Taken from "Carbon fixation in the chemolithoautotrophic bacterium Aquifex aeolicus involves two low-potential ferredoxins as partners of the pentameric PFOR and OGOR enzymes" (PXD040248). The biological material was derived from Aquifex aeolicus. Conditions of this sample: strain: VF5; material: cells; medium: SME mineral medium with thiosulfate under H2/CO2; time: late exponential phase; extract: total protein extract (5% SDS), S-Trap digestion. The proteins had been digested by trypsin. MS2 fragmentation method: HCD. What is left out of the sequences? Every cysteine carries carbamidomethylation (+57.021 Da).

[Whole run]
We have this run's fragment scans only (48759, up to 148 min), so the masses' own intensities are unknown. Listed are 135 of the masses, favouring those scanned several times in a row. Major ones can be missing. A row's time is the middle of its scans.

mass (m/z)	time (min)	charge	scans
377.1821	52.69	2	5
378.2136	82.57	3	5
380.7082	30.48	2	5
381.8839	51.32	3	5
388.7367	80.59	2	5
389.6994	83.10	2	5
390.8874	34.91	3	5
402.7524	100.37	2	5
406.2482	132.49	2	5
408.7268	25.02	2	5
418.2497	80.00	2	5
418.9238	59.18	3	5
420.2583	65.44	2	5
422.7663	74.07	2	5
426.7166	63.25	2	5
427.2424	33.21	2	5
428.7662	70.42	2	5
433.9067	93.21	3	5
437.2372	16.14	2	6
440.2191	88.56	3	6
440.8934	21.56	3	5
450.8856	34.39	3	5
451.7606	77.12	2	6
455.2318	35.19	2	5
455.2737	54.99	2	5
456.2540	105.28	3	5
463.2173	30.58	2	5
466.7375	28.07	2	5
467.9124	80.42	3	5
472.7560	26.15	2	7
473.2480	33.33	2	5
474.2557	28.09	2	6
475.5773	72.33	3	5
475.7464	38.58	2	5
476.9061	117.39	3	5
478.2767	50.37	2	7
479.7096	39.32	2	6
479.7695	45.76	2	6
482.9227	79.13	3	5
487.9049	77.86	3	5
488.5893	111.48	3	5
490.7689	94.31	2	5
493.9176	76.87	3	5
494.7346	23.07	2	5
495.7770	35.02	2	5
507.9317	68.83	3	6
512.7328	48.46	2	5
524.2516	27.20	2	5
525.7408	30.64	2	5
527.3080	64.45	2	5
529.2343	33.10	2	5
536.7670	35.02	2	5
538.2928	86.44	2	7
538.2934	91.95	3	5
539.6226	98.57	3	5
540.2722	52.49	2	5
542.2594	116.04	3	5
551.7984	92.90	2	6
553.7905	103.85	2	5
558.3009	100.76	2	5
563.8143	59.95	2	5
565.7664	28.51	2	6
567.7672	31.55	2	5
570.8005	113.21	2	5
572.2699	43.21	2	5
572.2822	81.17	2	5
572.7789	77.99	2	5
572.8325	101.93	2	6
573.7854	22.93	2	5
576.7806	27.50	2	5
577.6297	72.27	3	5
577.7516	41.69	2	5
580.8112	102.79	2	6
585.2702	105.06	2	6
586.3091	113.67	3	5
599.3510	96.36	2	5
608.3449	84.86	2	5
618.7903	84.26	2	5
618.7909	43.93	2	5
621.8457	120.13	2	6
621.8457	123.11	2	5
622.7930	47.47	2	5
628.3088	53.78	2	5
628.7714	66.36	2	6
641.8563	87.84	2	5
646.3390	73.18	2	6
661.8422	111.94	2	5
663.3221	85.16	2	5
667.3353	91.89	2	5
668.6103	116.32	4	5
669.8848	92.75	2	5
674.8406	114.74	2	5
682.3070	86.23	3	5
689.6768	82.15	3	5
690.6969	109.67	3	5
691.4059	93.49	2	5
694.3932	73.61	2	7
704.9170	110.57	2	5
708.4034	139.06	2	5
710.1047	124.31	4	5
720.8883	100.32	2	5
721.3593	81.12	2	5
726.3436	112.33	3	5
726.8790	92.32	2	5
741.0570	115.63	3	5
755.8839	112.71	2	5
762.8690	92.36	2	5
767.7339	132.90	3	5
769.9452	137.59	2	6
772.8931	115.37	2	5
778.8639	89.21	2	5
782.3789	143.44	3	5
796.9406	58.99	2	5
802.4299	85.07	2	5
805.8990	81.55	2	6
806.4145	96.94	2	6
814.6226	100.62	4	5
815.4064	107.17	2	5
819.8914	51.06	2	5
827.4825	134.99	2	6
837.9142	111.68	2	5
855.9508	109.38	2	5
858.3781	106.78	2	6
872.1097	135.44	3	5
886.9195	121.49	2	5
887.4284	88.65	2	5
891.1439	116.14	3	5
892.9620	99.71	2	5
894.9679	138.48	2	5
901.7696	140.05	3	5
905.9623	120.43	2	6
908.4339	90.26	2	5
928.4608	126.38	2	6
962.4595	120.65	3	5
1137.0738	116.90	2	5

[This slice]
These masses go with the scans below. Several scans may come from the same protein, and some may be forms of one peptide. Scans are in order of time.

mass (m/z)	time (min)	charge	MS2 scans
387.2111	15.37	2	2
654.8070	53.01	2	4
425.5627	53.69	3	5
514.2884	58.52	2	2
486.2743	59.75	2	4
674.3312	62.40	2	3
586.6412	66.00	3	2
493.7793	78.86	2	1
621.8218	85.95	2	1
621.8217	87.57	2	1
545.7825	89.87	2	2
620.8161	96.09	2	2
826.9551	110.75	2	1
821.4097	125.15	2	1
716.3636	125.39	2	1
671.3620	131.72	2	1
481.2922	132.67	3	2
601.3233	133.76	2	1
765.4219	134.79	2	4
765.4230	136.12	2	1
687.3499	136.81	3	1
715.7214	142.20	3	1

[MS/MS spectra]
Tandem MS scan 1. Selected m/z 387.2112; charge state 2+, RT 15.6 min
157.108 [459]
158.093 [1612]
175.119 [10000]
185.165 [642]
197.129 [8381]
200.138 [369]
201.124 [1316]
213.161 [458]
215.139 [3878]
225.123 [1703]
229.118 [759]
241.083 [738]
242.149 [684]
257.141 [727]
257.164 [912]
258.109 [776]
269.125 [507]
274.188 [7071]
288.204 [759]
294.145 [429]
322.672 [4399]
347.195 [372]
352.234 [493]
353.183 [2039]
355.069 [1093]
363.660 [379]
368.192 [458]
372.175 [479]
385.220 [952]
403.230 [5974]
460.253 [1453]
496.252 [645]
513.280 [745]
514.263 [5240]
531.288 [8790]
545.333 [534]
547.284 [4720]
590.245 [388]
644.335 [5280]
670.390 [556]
Annotation:
175.119	y1
288.204	y2
403.230	y3
460.253	y4
531.288	y5
157.108	y1-18
158.093	y1-17
385.220	y3-18
513.280	y5-18
514.263	y5-17
257.141	y5-18^2
225.123	b2-18
353.183	b4-18
215.139	a2
201.124	int DL-28
229.118	int DL
258.109	int EAG
Peptide call: LEAGDLR, 90%; ELAGDLR, 10%
The peaks leave doubt about the order of one residue pair.
Protein: Collagenase (col, O67129)

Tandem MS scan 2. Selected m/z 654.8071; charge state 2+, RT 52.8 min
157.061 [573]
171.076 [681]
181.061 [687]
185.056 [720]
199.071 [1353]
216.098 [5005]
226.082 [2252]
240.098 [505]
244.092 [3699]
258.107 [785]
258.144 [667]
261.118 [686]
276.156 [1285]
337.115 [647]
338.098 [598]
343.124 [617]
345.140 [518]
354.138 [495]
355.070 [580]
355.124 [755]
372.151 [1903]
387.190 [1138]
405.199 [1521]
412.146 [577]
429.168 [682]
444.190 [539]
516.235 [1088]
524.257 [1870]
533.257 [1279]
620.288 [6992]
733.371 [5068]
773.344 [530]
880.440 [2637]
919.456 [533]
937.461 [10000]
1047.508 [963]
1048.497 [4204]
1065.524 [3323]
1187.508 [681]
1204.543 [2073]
Annotation:
276.156	y2
405.199	y3
533.257	y4
620.288	y5
733.371	y6
880.440	y7
937.461	y8
1065.524	y9
244.092	b2
372.151	b3
429.168	b4
258.144	y2-18
387.190	y3-18
919.456	y8-18
1047.508	y9-18
1048.497	y9-17
524.257	y9-18^2
226.082	b2-18
354.138	b3-18
355.124	b3-17
412.146	b4-17
216.098	a2
240.098	int EQ-18
258.107	int EQ
345.140	int SQE
Peptide call: NEQGFLSQEEK, 99%
Protein: RNA ligase (aq_1106, O67191)

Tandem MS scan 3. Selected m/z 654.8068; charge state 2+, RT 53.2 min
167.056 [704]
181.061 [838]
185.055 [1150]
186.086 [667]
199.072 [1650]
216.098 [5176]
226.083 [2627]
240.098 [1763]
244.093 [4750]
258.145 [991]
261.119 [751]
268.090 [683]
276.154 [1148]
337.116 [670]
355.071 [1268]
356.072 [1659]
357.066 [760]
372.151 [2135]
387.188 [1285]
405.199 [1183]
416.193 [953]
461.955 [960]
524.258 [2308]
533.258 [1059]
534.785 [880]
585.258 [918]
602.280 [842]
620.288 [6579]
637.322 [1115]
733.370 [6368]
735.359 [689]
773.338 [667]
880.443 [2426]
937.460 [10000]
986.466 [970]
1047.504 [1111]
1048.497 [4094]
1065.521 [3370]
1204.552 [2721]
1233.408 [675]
The same precursor as scan 2 and at about the same time. Shared peaks include scan 2's y2, y3, y4, y5, y6, y7, y8 and y9.
Annotation:
276.154	y2
405.199	y3
533.258	y4
620.288	y5
733.370	y6
880.443	y7
937.460	y8
1065.521	y9
244.093	b2
372.151	b3
258.145	y2-18
387.188	y3-18
602.280	y5-18
1047.504	y9-18
1048.497	y9-17
524.258	y9-18^2
226.083	b2-18
216.098	a2
186.086	int QG
Peptide call: NEQGFLSQEEK, 99%
Protein: RNA ligase (aq_1106, O67191)

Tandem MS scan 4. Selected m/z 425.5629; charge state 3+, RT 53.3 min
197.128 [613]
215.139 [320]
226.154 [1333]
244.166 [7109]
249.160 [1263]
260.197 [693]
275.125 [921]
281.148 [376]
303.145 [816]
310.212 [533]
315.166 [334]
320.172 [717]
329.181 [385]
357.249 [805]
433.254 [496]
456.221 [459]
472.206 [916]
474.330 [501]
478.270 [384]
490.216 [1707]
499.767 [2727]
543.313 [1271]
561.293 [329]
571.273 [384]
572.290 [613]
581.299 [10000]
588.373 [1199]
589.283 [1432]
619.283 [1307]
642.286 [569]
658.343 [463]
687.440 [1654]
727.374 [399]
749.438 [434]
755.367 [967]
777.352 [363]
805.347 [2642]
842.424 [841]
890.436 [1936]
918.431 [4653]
Annotation: none made
Peptide call: no confident match
Part of the spectrum fits: HHGSAVVNTIIK/3 at m/z 425.91, with y2 260.197, b2 275.125, y4 474.330, b5 490.216, y5 588.373, b6 589.283, y6 687.440

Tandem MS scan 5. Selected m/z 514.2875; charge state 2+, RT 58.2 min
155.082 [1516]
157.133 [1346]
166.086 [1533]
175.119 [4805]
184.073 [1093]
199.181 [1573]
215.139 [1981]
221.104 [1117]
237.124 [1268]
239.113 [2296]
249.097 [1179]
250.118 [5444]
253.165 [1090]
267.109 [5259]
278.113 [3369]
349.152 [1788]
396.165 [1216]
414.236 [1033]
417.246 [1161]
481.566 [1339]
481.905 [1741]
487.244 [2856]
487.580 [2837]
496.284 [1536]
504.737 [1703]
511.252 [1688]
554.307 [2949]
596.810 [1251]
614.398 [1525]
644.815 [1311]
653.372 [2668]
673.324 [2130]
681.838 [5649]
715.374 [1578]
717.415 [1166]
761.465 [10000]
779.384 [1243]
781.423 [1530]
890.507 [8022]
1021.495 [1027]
Annotation:
175.119	y1
614.398	y5
761.465	y6
890.507	y7
267.109	b2
249.097	b2-18
396.165	b3-18
239.113	a2
Peptide call: HEFQVVIR, 99%
Protein: Collagenase (col, O67129)

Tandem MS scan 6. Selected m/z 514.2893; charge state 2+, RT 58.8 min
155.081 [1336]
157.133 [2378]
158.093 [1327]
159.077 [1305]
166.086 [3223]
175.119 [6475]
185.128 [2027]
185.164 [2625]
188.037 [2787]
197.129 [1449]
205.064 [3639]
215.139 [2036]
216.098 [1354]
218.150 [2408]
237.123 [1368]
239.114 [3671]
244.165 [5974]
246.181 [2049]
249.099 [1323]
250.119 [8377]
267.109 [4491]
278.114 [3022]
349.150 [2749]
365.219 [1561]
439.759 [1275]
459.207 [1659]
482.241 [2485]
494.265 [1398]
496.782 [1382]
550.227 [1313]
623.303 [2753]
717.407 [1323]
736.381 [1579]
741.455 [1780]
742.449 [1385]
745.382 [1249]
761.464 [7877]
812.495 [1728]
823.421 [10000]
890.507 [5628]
Same precursor as scan 5. The peaks in common include that scan's b2, y1, y6 and y7.
Annotation:
175.119	y1
761.464	y6
890.507	y7
267.109	b2
158.093	y1-17
249.099	b2-18
623.303	b5-18
239.114	a2
Peptide call: HEFQVVIR, 90%
Protein: Collagenase (col, O67129)

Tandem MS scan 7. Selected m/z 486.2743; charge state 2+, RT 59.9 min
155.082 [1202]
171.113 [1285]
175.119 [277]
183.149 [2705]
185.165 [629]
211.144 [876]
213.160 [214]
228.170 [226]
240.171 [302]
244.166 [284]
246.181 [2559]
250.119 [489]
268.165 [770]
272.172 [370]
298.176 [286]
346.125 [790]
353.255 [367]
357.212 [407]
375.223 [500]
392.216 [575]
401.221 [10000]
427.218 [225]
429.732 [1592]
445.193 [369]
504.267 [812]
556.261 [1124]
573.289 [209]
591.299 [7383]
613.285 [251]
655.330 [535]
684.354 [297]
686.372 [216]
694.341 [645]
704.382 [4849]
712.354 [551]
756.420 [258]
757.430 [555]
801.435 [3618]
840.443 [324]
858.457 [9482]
Annotation:
246.181	y2
375.223	y3
504.267	y4
591.299	y5
704.382	y6
801.435	y7
401.221	y7^2
858.457	y8
429.732	y8^2
171.113	b2
268.165	b3
228.170	y2-18
357.212	y3-18
573.289	y5-18
686.372	y6-18
392.216	y7-18^2
840.443	y8-18
240.171	a3
155.082	int GP
183.149	int PL-28
211.144	int PL
298.176	int PLS
346.125	int SEE
427.218	int PLSE
445.193	int SEEV
556.261	int PLSEE
655.330	int PLSEEV
Peptide call: IGPLSEEVK, 99%
Protein: Universal stress protein Aq_178 (aq_178, O66565)

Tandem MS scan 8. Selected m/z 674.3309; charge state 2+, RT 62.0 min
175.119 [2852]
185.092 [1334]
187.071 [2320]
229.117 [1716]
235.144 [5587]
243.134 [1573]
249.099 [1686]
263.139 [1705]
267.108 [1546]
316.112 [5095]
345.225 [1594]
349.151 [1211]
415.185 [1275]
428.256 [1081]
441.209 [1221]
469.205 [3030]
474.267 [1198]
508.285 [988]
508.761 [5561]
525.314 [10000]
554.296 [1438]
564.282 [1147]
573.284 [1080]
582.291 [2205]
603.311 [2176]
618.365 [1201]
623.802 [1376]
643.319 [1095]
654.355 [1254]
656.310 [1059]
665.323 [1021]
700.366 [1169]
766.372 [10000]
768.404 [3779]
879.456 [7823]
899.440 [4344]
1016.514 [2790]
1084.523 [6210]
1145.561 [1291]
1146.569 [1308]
Annotation:
175.119	y1
345.225	y3
474.267	y4
603.311	y5
766.372	y6
879.456	y7
1016.514	y8
508.761	y8^2
1145.561	y9
573.284	y9^2
623.802	y10^2
469.205	b4
582.291	b5
185.092	b2-18
564.282	b5-18
441.209	a4
554.296	a5
665.323	prec-18^2
243.134	int EL
249.099	int EH-18
267.108	int EH
1146.569	y9+i
Peptide call: TTEHLYEELGR, 99%
Protein: RNA ligase (aq_1106, O67191)

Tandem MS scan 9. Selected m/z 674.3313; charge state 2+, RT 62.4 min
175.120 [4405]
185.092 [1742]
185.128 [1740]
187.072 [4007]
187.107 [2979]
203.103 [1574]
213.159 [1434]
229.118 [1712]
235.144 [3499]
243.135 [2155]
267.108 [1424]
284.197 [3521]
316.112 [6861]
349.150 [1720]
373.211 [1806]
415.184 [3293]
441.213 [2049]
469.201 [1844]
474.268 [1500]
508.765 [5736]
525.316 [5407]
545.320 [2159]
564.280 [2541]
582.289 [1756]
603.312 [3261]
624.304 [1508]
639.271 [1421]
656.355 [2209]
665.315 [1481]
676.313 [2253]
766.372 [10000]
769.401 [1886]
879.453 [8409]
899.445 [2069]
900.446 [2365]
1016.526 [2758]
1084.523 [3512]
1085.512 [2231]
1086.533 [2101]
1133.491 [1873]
Same precursor as scan 8 and at about the same time. The peaks in common include that scan's b5, y1, y4, y5, y6, y7, y8 and y8^2.
Annotation:
175.120	y1
474.268	y4
603.312	y5
766.372	y6
879.453	y7
1016.526	y8
508.765	y8^2
203.103	b2
469.201	b4
582.289	b5
185.092	b2-18
564.280	b5-18
441.213	a4
665.315	prec-18^2
243.135	int EL
267.108	int EH
Peptide call: TTEHLYEELGR, 99%
Protein: RNA ligase (aq_1106, O67191)

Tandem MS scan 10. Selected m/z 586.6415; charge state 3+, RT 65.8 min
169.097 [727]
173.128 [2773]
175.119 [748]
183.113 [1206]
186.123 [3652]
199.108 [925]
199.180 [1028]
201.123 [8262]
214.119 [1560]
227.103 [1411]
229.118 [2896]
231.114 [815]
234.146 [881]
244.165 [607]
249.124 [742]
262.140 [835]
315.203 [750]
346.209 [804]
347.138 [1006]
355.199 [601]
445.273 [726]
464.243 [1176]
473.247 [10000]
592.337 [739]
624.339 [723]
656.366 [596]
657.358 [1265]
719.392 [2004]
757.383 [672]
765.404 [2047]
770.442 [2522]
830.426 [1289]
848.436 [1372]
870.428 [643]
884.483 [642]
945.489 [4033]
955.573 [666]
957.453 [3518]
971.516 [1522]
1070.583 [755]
Annotation:
346.209	y3
445.273	y4
770.442	y7
1070.583	y10
592.337	y11^2
656.366	y12^2
765.404	y14^2
229.118	b2
201.123	a2
347.138	int SMQ
Peptide call: VESMQIDGKPVEVAQK, 99%
Protein: Collagenase (col, O67129)

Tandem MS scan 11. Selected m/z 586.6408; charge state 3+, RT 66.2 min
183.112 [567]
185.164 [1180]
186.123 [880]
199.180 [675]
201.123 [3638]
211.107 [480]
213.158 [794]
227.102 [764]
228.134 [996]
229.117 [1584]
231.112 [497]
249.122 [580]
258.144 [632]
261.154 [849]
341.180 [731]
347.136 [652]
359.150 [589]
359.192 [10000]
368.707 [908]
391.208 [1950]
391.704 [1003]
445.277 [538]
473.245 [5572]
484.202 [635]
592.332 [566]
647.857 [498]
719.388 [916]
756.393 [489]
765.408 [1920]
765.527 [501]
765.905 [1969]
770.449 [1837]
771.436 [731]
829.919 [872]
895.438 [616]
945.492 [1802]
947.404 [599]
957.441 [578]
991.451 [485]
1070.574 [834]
The same precursor as scan 10 and at about the same time. Recurring here: scan 10's b2, y4, y7, y10, y11^2 and y14^2.
Annotation:
445.277	y4
770.449	y7
1070.574	y10
592.332	y11^2
765.408	y14^2
829.919	y15^2
229.117	b2
258.144	y2-17
647.857	y12-17^2
756.393	y14-18^2
211.107	b2-18
201.123	a2
347.136	int SMQ
765.905	y14^2+i
Peptide call: VESMQIDGKPVEVAQK, 90%
Protein: Collagenase (col, O67129)

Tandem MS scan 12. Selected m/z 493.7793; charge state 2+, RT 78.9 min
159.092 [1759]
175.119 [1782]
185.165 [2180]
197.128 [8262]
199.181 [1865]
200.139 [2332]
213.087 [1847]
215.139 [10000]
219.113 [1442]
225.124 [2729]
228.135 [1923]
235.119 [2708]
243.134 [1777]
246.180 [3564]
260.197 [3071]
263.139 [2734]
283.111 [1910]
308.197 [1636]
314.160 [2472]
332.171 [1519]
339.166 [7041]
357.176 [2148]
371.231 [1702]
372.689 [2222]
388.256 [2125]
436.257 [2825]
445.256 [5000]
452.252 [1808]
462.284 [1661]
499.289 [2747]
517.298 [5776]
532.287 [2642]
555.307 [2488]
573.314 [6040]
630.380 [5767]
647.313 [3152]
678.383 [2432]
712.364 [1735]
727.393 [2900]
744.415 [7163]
Annotation:
260.197	y2
388.256	y3
517.298	y4
630.380	y5
243.134	b2
357.176	b3
371.231	y3-17
499.289	y4-18
727.393	y6-17
225.124	b2-18
339.166	b3-18
452.252	b4-18
215.139	a2
200.139	int LN-28
228.135	int LN
Peptide call: ELNLEQLK, 99%
Protein: Collagenase (col, O67129)
Probably mixed in: HPPIQYPDWQAK/3 at m/z 493.92, with b2 235.119, b3 332.171, b4 445.256, y4 532.287, b5 573.314, y5 647.313

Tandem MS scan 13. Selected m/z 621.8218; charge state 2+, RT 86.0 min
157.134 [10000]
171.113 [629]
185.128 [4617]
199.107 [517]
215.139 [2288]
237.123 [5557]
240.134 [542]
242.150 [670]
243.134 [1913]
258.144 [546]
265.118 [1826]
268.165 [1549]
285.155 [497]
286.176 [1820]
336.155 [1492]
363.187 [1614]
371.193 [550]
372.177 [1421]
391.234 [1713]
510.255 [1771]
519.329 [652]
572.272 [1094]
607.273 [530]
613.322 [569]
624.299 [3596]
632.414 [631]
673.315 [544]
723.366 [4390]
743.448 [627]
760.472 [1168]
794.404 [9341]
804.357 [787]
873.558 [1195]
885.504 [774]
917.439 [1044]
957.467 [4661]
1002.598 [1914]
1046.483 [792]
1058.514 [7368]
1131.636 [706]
Annotation:
363.187	y3
510.255	y4
624.299	y5
723.366	y6
794.404	y7
957.467	y8
1058.514	y9
185.128	b2
286.176	b3
258.144	y2-18
607.273	y5-17
268.165	b3-18
157.134	a2
171.113	int AV
215.139	int IT
237.123	int TY-28
265.118	int TY
285.155	int AVN
336.155	int TYA
Peptide call: AITYAVNFSEK, 99%
Protein: Universal stress protein Aq_178 (aq_178, O66565)
Probably mixed in: TPELMYEYAK/2 at m/z 622.80, with b2 199.107, b5 572.272, y5 673.315, y6 804.357, y7 917.439, y8 1046.483

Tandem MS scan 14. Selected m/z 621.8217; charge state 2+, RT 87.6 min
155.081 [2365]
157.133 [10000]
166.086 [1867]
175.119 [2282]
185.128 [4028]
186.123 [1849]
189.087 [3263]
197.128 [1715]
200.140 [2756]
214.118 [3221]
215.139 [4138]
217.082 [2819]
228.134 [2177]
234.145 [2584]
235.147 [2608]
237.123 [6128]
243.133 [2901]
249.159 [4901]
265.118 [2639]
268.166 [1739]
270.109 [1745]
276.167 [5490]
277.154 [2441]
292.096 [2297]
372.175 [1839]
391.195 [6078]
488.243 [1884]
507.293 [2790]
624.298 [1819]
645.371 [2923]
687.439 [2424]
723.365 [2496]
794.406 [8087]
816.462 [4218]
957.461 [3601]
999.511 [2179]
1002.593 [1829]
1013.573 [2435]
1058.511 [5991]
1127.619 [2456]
Same precursor as scan 13, but 2 min later. Shared peaks include that scan's b2, y5, y6, y7, y8 and y9.
Annotation:
624.298	y5
723.365	y6
794.406	y7
957.461	y8
1058.511	y9
185.128	b2
268.166	b3-18
157.133	a2
Peptide call: AITYAVNFSEK, 98%
Protein: Universal stress protein Aq_178 (aq_178, O66565)

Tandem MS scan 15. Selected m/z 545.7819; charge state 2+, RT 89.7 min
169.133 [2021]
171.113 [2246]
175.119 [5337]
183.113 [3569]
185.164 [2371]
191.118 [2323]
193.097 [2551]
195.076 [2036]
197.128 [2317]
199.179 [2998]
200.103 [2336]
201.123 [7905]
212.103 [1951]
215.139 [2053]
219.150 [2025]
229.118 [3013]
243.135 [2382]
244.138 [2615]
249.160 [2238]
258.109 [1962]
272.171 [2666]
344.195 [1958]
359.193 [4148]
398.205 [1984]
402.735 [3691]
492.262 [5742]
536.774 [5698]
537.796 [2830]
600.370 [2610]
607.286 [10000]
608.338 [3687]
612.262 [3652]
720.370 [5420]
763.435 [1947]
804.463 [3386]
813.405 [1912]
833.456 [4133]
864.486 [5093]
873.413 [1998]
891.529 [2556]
Annotation:
175.119	y1
492.262	y4
607.286	y5
720.370	y6
833.456	y7
258.109	b2
244.138	y2-18
344.195	y3-17
536.774	prec-18^2
Peptide call: QELIDMVSR, 99%
Protein: Collagenase (col, O67129)

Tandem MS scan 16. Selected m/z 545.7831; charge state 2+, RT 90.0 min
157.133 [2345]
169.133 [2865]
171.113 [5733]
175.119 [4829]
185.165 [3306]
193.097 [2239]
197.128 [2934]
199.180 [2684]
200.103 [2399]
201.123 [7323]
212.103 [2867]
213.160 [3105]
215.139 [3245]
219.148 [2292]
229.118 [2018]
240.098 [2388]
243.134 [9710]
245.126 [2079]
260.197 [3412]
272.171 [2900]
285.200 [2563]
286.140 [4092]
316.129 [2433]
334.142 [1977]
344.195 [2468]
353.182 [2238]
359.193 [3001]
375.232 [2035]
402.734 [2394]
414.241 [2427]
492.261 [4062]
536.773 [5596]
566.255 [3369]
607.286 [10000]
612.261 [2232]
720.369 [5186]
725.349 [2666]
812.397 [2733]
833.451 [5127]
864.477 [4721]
Same precursor as scan 15 and at about the same time. Shared peaks include that scan's y1, y4, y5, y6 and y7.
Annotation:
175.119	y1
492.261	y4
607.286	y5
720.369	y6
833.451	y7
245.126	y2-17
344.195	y3-17
240.098	b2-18
353.182	b3-18
536.773	prec-18^2
Peptide call: QELIDMVSR, 99%
Protein: Collagenase (col, O67129)

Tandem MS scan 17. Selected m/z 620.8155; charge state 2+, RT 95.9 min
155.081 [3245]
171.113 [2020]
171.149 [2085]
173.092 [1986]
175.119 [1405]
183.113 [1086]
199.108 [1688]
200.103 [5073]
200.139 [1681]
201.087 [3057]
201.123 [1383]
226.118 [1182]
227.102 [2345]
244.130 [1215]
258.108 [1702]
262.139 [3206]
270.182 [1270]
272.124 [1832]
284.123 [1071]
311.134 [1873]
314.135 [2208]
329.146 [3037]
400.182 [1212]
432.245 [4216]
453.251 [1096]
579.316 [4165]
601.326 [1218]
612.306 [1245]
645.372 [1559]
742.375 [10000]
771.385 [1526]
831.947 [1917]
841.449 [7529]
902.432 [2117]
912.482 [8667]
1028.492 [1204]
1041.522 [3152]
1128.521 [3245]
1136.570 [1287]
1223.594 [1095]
Annotation:
262.139	y2
432.245	y4
579.316	y5
742.375	y6
841.449	y7
912.482	y8
1041.522	y9
200.103	b3
329.146	b4
400.182	b5
244.130	y2-18
311.134	b4-18
171.113	int AV
173.092	int AE-28
201.087	int AE
258.108	int GAE
272.124	int AEA
Peptide call: AGAEAVYFGLDK, 99%
Protein: Collagenase (col, O67129)

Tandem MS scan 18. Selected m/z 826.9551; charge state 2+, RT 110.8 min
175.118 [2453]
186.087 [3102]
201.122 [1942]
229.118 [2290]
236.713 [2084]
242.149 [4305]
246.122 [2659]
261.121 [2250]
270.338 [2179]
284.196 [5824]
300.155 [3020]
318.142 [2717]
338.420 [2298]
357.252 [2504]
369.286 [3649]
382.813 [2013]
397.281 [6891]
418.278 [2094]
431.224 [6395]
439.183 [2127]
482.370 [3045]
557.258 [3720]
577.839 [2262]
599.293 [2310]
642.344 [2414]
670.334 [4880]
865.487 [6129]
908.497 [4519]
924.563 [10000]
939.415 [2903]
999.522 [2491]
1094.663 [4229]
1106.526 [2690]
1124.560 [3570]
Annotation: none made
Peptide call: no reliable match

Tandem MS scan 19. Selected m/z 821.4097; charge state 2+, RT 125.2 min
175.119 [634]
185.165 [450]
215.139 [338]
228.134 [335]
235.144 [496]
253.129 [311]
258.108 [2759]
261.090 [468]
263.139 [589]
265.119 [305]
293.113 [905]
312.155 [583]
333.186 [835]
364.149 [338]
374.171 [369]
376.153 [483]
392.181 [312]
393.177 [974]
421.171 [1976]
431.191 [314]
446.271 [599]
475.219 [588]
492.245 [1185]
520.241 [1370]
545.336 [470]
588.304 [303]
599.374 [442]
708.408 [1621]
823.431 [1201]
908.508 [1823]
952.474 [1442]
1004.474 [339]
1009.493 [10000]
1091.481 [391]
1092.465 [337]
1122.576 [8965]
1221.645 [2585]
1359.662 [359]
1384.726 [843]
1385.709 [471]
Annotation:
175.119	y1
333.186	y3
446.271	y4
545.336	y5
708.408	y6
823.431	y7
952.474	y8
1009.493	y9
1122.576	y10
1221.645	y11
258.108	b3
421.171	b4
520.241	b5
393.177	a4
492.245	a5
235.144	int YV-28
263.139	int YV
265.119	int EY-28
293.113	int EY
364.149	int AEY
374.171	int EYV-18
392.181	int EYV
Peptide call: GAEYVLGEDYVLSAR, 99%
Protein: Collagenase (col, O67129)

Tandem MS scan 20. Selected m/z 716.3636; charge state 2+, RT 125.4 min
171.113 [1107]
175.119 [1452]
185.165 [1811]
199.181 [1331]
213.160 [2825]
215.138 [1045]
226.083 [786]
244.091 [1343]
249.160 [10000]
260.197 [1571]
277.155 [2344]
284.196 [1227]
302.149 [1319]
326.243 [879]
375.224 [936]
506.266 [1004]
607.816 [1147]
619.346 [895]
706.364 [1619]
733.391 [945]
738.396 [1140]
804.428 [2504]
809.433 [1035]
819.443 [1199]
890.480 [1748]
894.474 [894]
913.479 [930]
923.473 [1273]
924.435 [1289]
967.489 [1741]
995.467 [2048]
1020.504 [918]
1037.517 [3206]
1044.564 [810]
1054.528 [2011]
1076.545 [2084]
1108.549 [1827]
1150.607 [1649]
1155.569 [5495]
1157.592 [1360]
Annotation:
260.197	y2
375.224	y3
506.266	y4
619.346	y5
733.391	y6
804.428	y7
967.489	y8
1054.528	y9
1155.569	y10
277.155	b2
249.160	a2
215.138	int IT
Peptide call: YITSYANLMDIK, 99%
Protein: RNA ligase (aq_1106, O67191)

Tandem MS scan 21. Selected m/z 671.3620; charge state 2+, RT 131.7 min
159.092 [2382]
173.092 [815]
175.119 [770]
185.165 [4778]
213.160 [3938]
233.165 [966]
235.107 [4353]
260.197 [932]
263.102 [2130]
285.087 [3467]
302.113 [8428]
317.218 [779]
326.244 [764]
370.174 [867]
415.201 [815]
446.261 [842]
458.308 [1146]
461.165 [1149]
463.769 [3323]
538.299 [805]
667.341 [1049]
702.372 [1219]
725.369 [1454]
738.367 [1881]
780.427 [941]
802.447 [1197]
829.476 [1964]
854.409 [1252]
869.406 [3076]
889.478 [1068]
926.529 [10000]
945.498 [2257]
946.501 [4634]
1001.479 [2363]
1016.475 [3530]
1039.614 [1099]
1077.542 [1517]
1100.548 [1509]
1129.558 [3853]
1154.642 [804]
Annotation:
260.197	y2
317.218	y3
446.261	y4
738.367	y6
869.406	y7
1016.475	y8
1129.558	y9
213.160	b2
326.244	b3
185.165	a2
Peptide call: LVLFMYEEGLK, 99%
Protein: RNA ligase (aq_1106, O67191)
Probably mixed in: EAYDMFGVVFEGHENLR/3 at m/z 671.64, with y1 175.119, y6 725.369, y7 854.409, y8 1001.479, y9 1100.548

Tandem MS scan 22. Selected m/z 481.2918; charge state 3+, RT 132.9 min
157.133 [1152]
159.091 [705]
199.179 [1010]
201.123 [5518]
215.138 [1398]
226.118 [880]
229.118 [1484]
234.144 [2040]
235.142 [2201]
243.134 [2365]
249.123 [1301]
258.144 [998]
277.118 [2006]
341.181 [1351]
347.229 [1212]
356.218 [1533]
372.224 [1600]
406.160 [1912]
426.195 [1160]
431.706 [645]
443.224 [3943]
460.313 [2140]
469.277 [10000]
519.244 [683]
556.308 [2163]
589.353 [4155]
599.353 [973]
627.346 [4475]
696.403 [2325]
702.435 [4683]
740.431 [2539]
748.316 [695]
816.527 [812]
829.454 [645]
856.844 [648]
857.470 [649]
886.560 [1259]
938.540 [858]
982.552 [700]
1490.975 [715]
Annotation:
234.144	y2
347.229	y3
460.313	y4
589.353	y5
702.435	y6
886.560	y8
258.144	b2
443.224	b4
556.308	b5
627.346	b6
740.431	b7
982.552	b9
426.195	b4-17
599.353	a6
201.123	int LS
215.138	int LE-28
243.134	int LE
356.218	int LLE
Peptide call: KENAIALLELLSK, 99%
Protein: RNA ligase (aq_1106, O67191)

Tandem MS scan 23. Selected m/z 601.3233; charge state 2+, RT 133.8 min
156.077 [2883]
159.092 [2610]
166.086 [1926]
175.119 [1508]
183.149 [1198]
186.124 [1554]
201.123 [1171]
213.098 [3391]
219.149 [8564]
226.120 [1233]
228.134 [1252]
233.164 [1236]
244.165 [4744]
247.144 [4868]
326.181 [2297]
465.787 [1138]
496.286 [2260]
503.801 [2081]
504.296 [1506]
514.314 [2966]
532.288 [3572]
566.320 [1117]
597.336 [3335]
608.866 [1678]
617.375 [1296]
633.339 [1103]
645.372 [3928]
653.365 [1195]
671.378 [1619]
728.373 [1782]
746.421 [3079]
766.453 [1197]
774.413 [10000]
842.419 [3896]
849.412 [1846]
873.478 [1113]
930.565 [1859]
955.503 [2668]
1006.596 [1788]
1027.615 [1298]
Annotation:
156.077	y1
213.098	y2
326.181	y3
496.286	y5
597.336	y6
728.373	y7
842.419	y8
955.503	y9
247.144	b2
219.149	a2
Peptide call: VFLNMTGLLGH, 99%
Protein: RNA ligase (aq_1106, O67191)

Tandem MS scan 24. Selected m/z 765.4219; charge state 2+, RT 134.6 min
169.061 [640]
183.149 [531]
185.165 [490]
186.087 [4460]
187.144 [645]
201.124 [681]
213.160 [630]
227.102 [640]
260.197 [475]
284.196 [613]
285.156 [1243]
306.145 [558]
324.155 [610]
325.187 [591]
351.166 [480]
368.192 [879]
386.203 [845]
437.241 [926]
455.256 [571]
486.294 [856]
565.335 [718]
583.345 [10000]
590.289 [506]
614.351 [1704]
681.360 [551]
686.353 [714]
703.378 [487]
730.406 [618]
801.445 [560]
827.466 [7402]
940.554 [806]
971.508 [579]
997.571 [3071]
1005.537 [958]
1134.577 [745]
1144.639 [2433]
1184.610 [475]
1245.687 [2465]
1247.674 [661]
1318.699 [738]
Annotation:
260.197	y2
486.294	y4
583.345	y5
730.406	y6
827.466	y7
940.554	y8
997.571	y9
1144.639	y10
1245.687	y11
186.087	b2
285.156	b3
386.203	b4
590.289	b6
703.378	b7
565.335	y5-18
169.061	b2-17
368.192	b4-18
686.353	b7-17
201.124	int VT
227.102	int PE
306.145	int TFG
324.155	int PPE
437.241	int PPEI
681.360	int PFPPEI
Peptide call: ANVTFGLPFPPEIK, 99%
Protein: Universal stress protein Aq_178 (aq_178, O66565)

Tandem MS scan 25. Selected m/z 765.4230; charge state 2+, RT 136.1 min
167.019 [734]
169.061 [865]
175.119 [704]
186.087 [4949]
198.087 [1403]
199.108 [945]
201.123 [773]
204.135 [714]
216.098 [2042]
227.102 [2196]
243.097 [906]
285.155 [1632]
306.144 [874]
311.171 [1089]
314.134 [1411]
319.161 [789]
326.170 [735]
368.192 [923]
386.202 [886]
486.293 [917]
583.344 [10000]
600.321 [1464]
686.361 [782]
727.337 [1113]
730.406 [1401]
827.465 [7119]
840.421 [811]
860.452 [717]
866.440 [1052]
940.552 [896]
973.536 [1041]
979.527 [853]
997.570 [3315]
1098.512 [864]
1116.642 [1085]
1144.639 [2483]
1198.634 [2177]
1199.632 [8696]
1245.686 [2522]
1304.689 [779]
The same precursor as scan 24, but 2 min later. Recurring here: scan 24's y4, y5, y6, y7, y8, y9, y10 and y11.
Annotation:
486.293	y4
583.344	y5
730.406	y6
827.465	y7
940.552	y8
997.570	y9
1144.639	y10
1245.686	y11
186.087	b2
285.155	b3
386.202	b4
169.061	b2-17
368.192	b4-18
199.108	int PE-28
201.123	int VT
227.102	int PE
306.144	int TFG
Peptide call: ANVTFGLPFPPEIK, 99%
Protein: Universal stress protein Aq_178 (aq_178, O66565)

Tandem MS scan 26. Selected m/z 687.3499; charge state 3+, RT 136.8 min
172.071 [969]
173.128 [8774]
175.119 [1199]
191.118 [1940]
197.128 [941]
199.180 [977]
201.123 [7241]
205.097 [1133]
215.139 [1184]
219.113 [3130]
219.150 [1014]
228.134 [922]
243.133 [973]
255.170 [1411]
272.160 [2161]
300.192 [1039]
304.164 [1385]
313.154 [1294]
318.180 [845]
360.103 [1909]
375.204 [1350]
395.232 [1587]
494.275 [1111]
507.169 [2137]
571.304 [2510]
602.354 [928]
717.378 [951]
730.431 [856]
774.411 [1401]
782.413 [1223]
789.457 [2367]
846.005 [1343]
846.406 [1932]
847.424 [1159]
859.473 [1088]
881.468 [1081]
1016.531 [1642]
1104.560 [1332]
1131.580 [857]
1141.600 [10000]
Annotation:
175.119	y1
782.413	y6
1141.600	y9
571.304	y9^2
201.123	b2
300.192	b3
173.128	a2
360.103	int DED
507.169	int FDED
Peptide call: SIVFDEDIPYVEEVLHR, 90%
Protein: Collagenase (col, O67129)

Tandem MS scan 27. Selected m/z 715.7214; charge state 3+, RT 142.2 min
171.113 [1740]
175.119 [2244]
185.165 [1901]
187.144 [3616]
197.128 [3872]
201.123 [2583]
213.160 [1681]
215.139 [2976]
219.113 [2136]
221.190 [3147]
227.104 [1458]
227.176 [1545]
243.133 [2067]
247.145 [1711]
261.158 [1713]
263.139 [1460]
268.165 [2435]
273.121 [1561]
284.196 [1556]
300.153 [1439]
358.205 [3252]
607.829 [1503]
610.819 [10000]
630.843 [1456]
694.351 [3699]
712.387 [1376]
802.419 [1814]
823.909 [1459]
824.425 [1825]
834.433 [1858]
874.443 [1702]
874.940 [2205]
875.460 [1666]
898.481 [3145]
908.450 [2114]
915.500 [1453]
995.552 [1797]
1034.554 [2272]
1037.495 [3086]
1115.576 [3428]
Annotation:
175.119	y1
694.351	y5
908.450	y7
1037.495	y8
171.113	b2
712.387	b7
Peptide call: LGAELDILAVLEDVYNLER, 85%; something unlisted, 15%
Protein: Universal stress protein Aq_178 (aq_178, O66565)

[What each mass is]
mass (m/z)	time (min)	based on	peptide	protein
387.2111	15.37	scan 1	LEAGDLR	col
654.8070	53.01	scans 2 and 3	NEQGFLSQEEK	RNA ligase (O67191)
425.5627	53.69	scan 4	unassigned	-
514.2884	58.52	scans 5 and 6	HEFQVVIR	col
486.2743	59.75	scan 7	IGPLSEEVK	aq_178
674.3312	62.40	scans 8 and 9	TTEHLYEELGR	RNA ligase (O67191)
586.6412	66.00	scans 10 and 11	VESMQIDGKPVEVAQK	col
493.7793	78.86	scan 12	ELNLEQLK	col
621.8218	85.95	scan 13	AITYAVNFSEK	aq_178
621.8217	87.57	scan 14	AITYAVNFSEK	aq_178
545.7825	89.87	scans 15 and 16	QELIDMVSR	col
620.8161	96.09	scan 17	AGAEAVYFGLDK	col
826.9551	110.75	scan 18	unassigned	-
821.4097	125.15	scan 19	GAEYVLGEDYVLSAR	col
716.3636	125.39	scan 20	YITSYANLMDIK	RNA ligase (O67191)
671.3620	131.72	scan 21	LVLFMYEEGLK	RNA ligase (O67191)
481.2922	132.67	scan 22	KENAIALLELLSK	RNA ligase (O67191)
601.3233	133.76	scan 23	VFLNMTGLLGH	RNA ligase (O67191)
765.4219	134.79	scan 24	ANVTFGLPFPPEIK	aq_178
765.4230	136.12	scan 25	ANVTFGLPFPPEIK	aq_178
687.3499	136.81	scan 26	SIVFDEDIPYVEEVLHR	col
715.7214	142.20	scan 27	LGAELDILAVLEDVYNLER	aq_178

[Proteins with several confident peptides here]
- Scans 1, 5, 6, 10, 11, 12, 15, 16, 17, 19 and 26: 8 peptides of Collagenase (col, O67129). These scans cover residues 22-33, 68-84, 141-148, 196-203, 211-225, 279-287, 335-341 and 360-375 of its 409 residues.
- Scans 2, 3, 8, 9, 20, 21, 22 and 23: 6 peptides of RNA ligase (aq_1106, O67191). These scans cover residues 160-170, 227-238, 259-280, 310-322 and 348-358 of its 367 residues.
- Scans 7, 13, 14, 24, 25 and 27: 4 peptides of Universal stress protein Aq_178 (aq_178, O66565). These scans cover residues 17-60 and 91-99 of its 135 residues.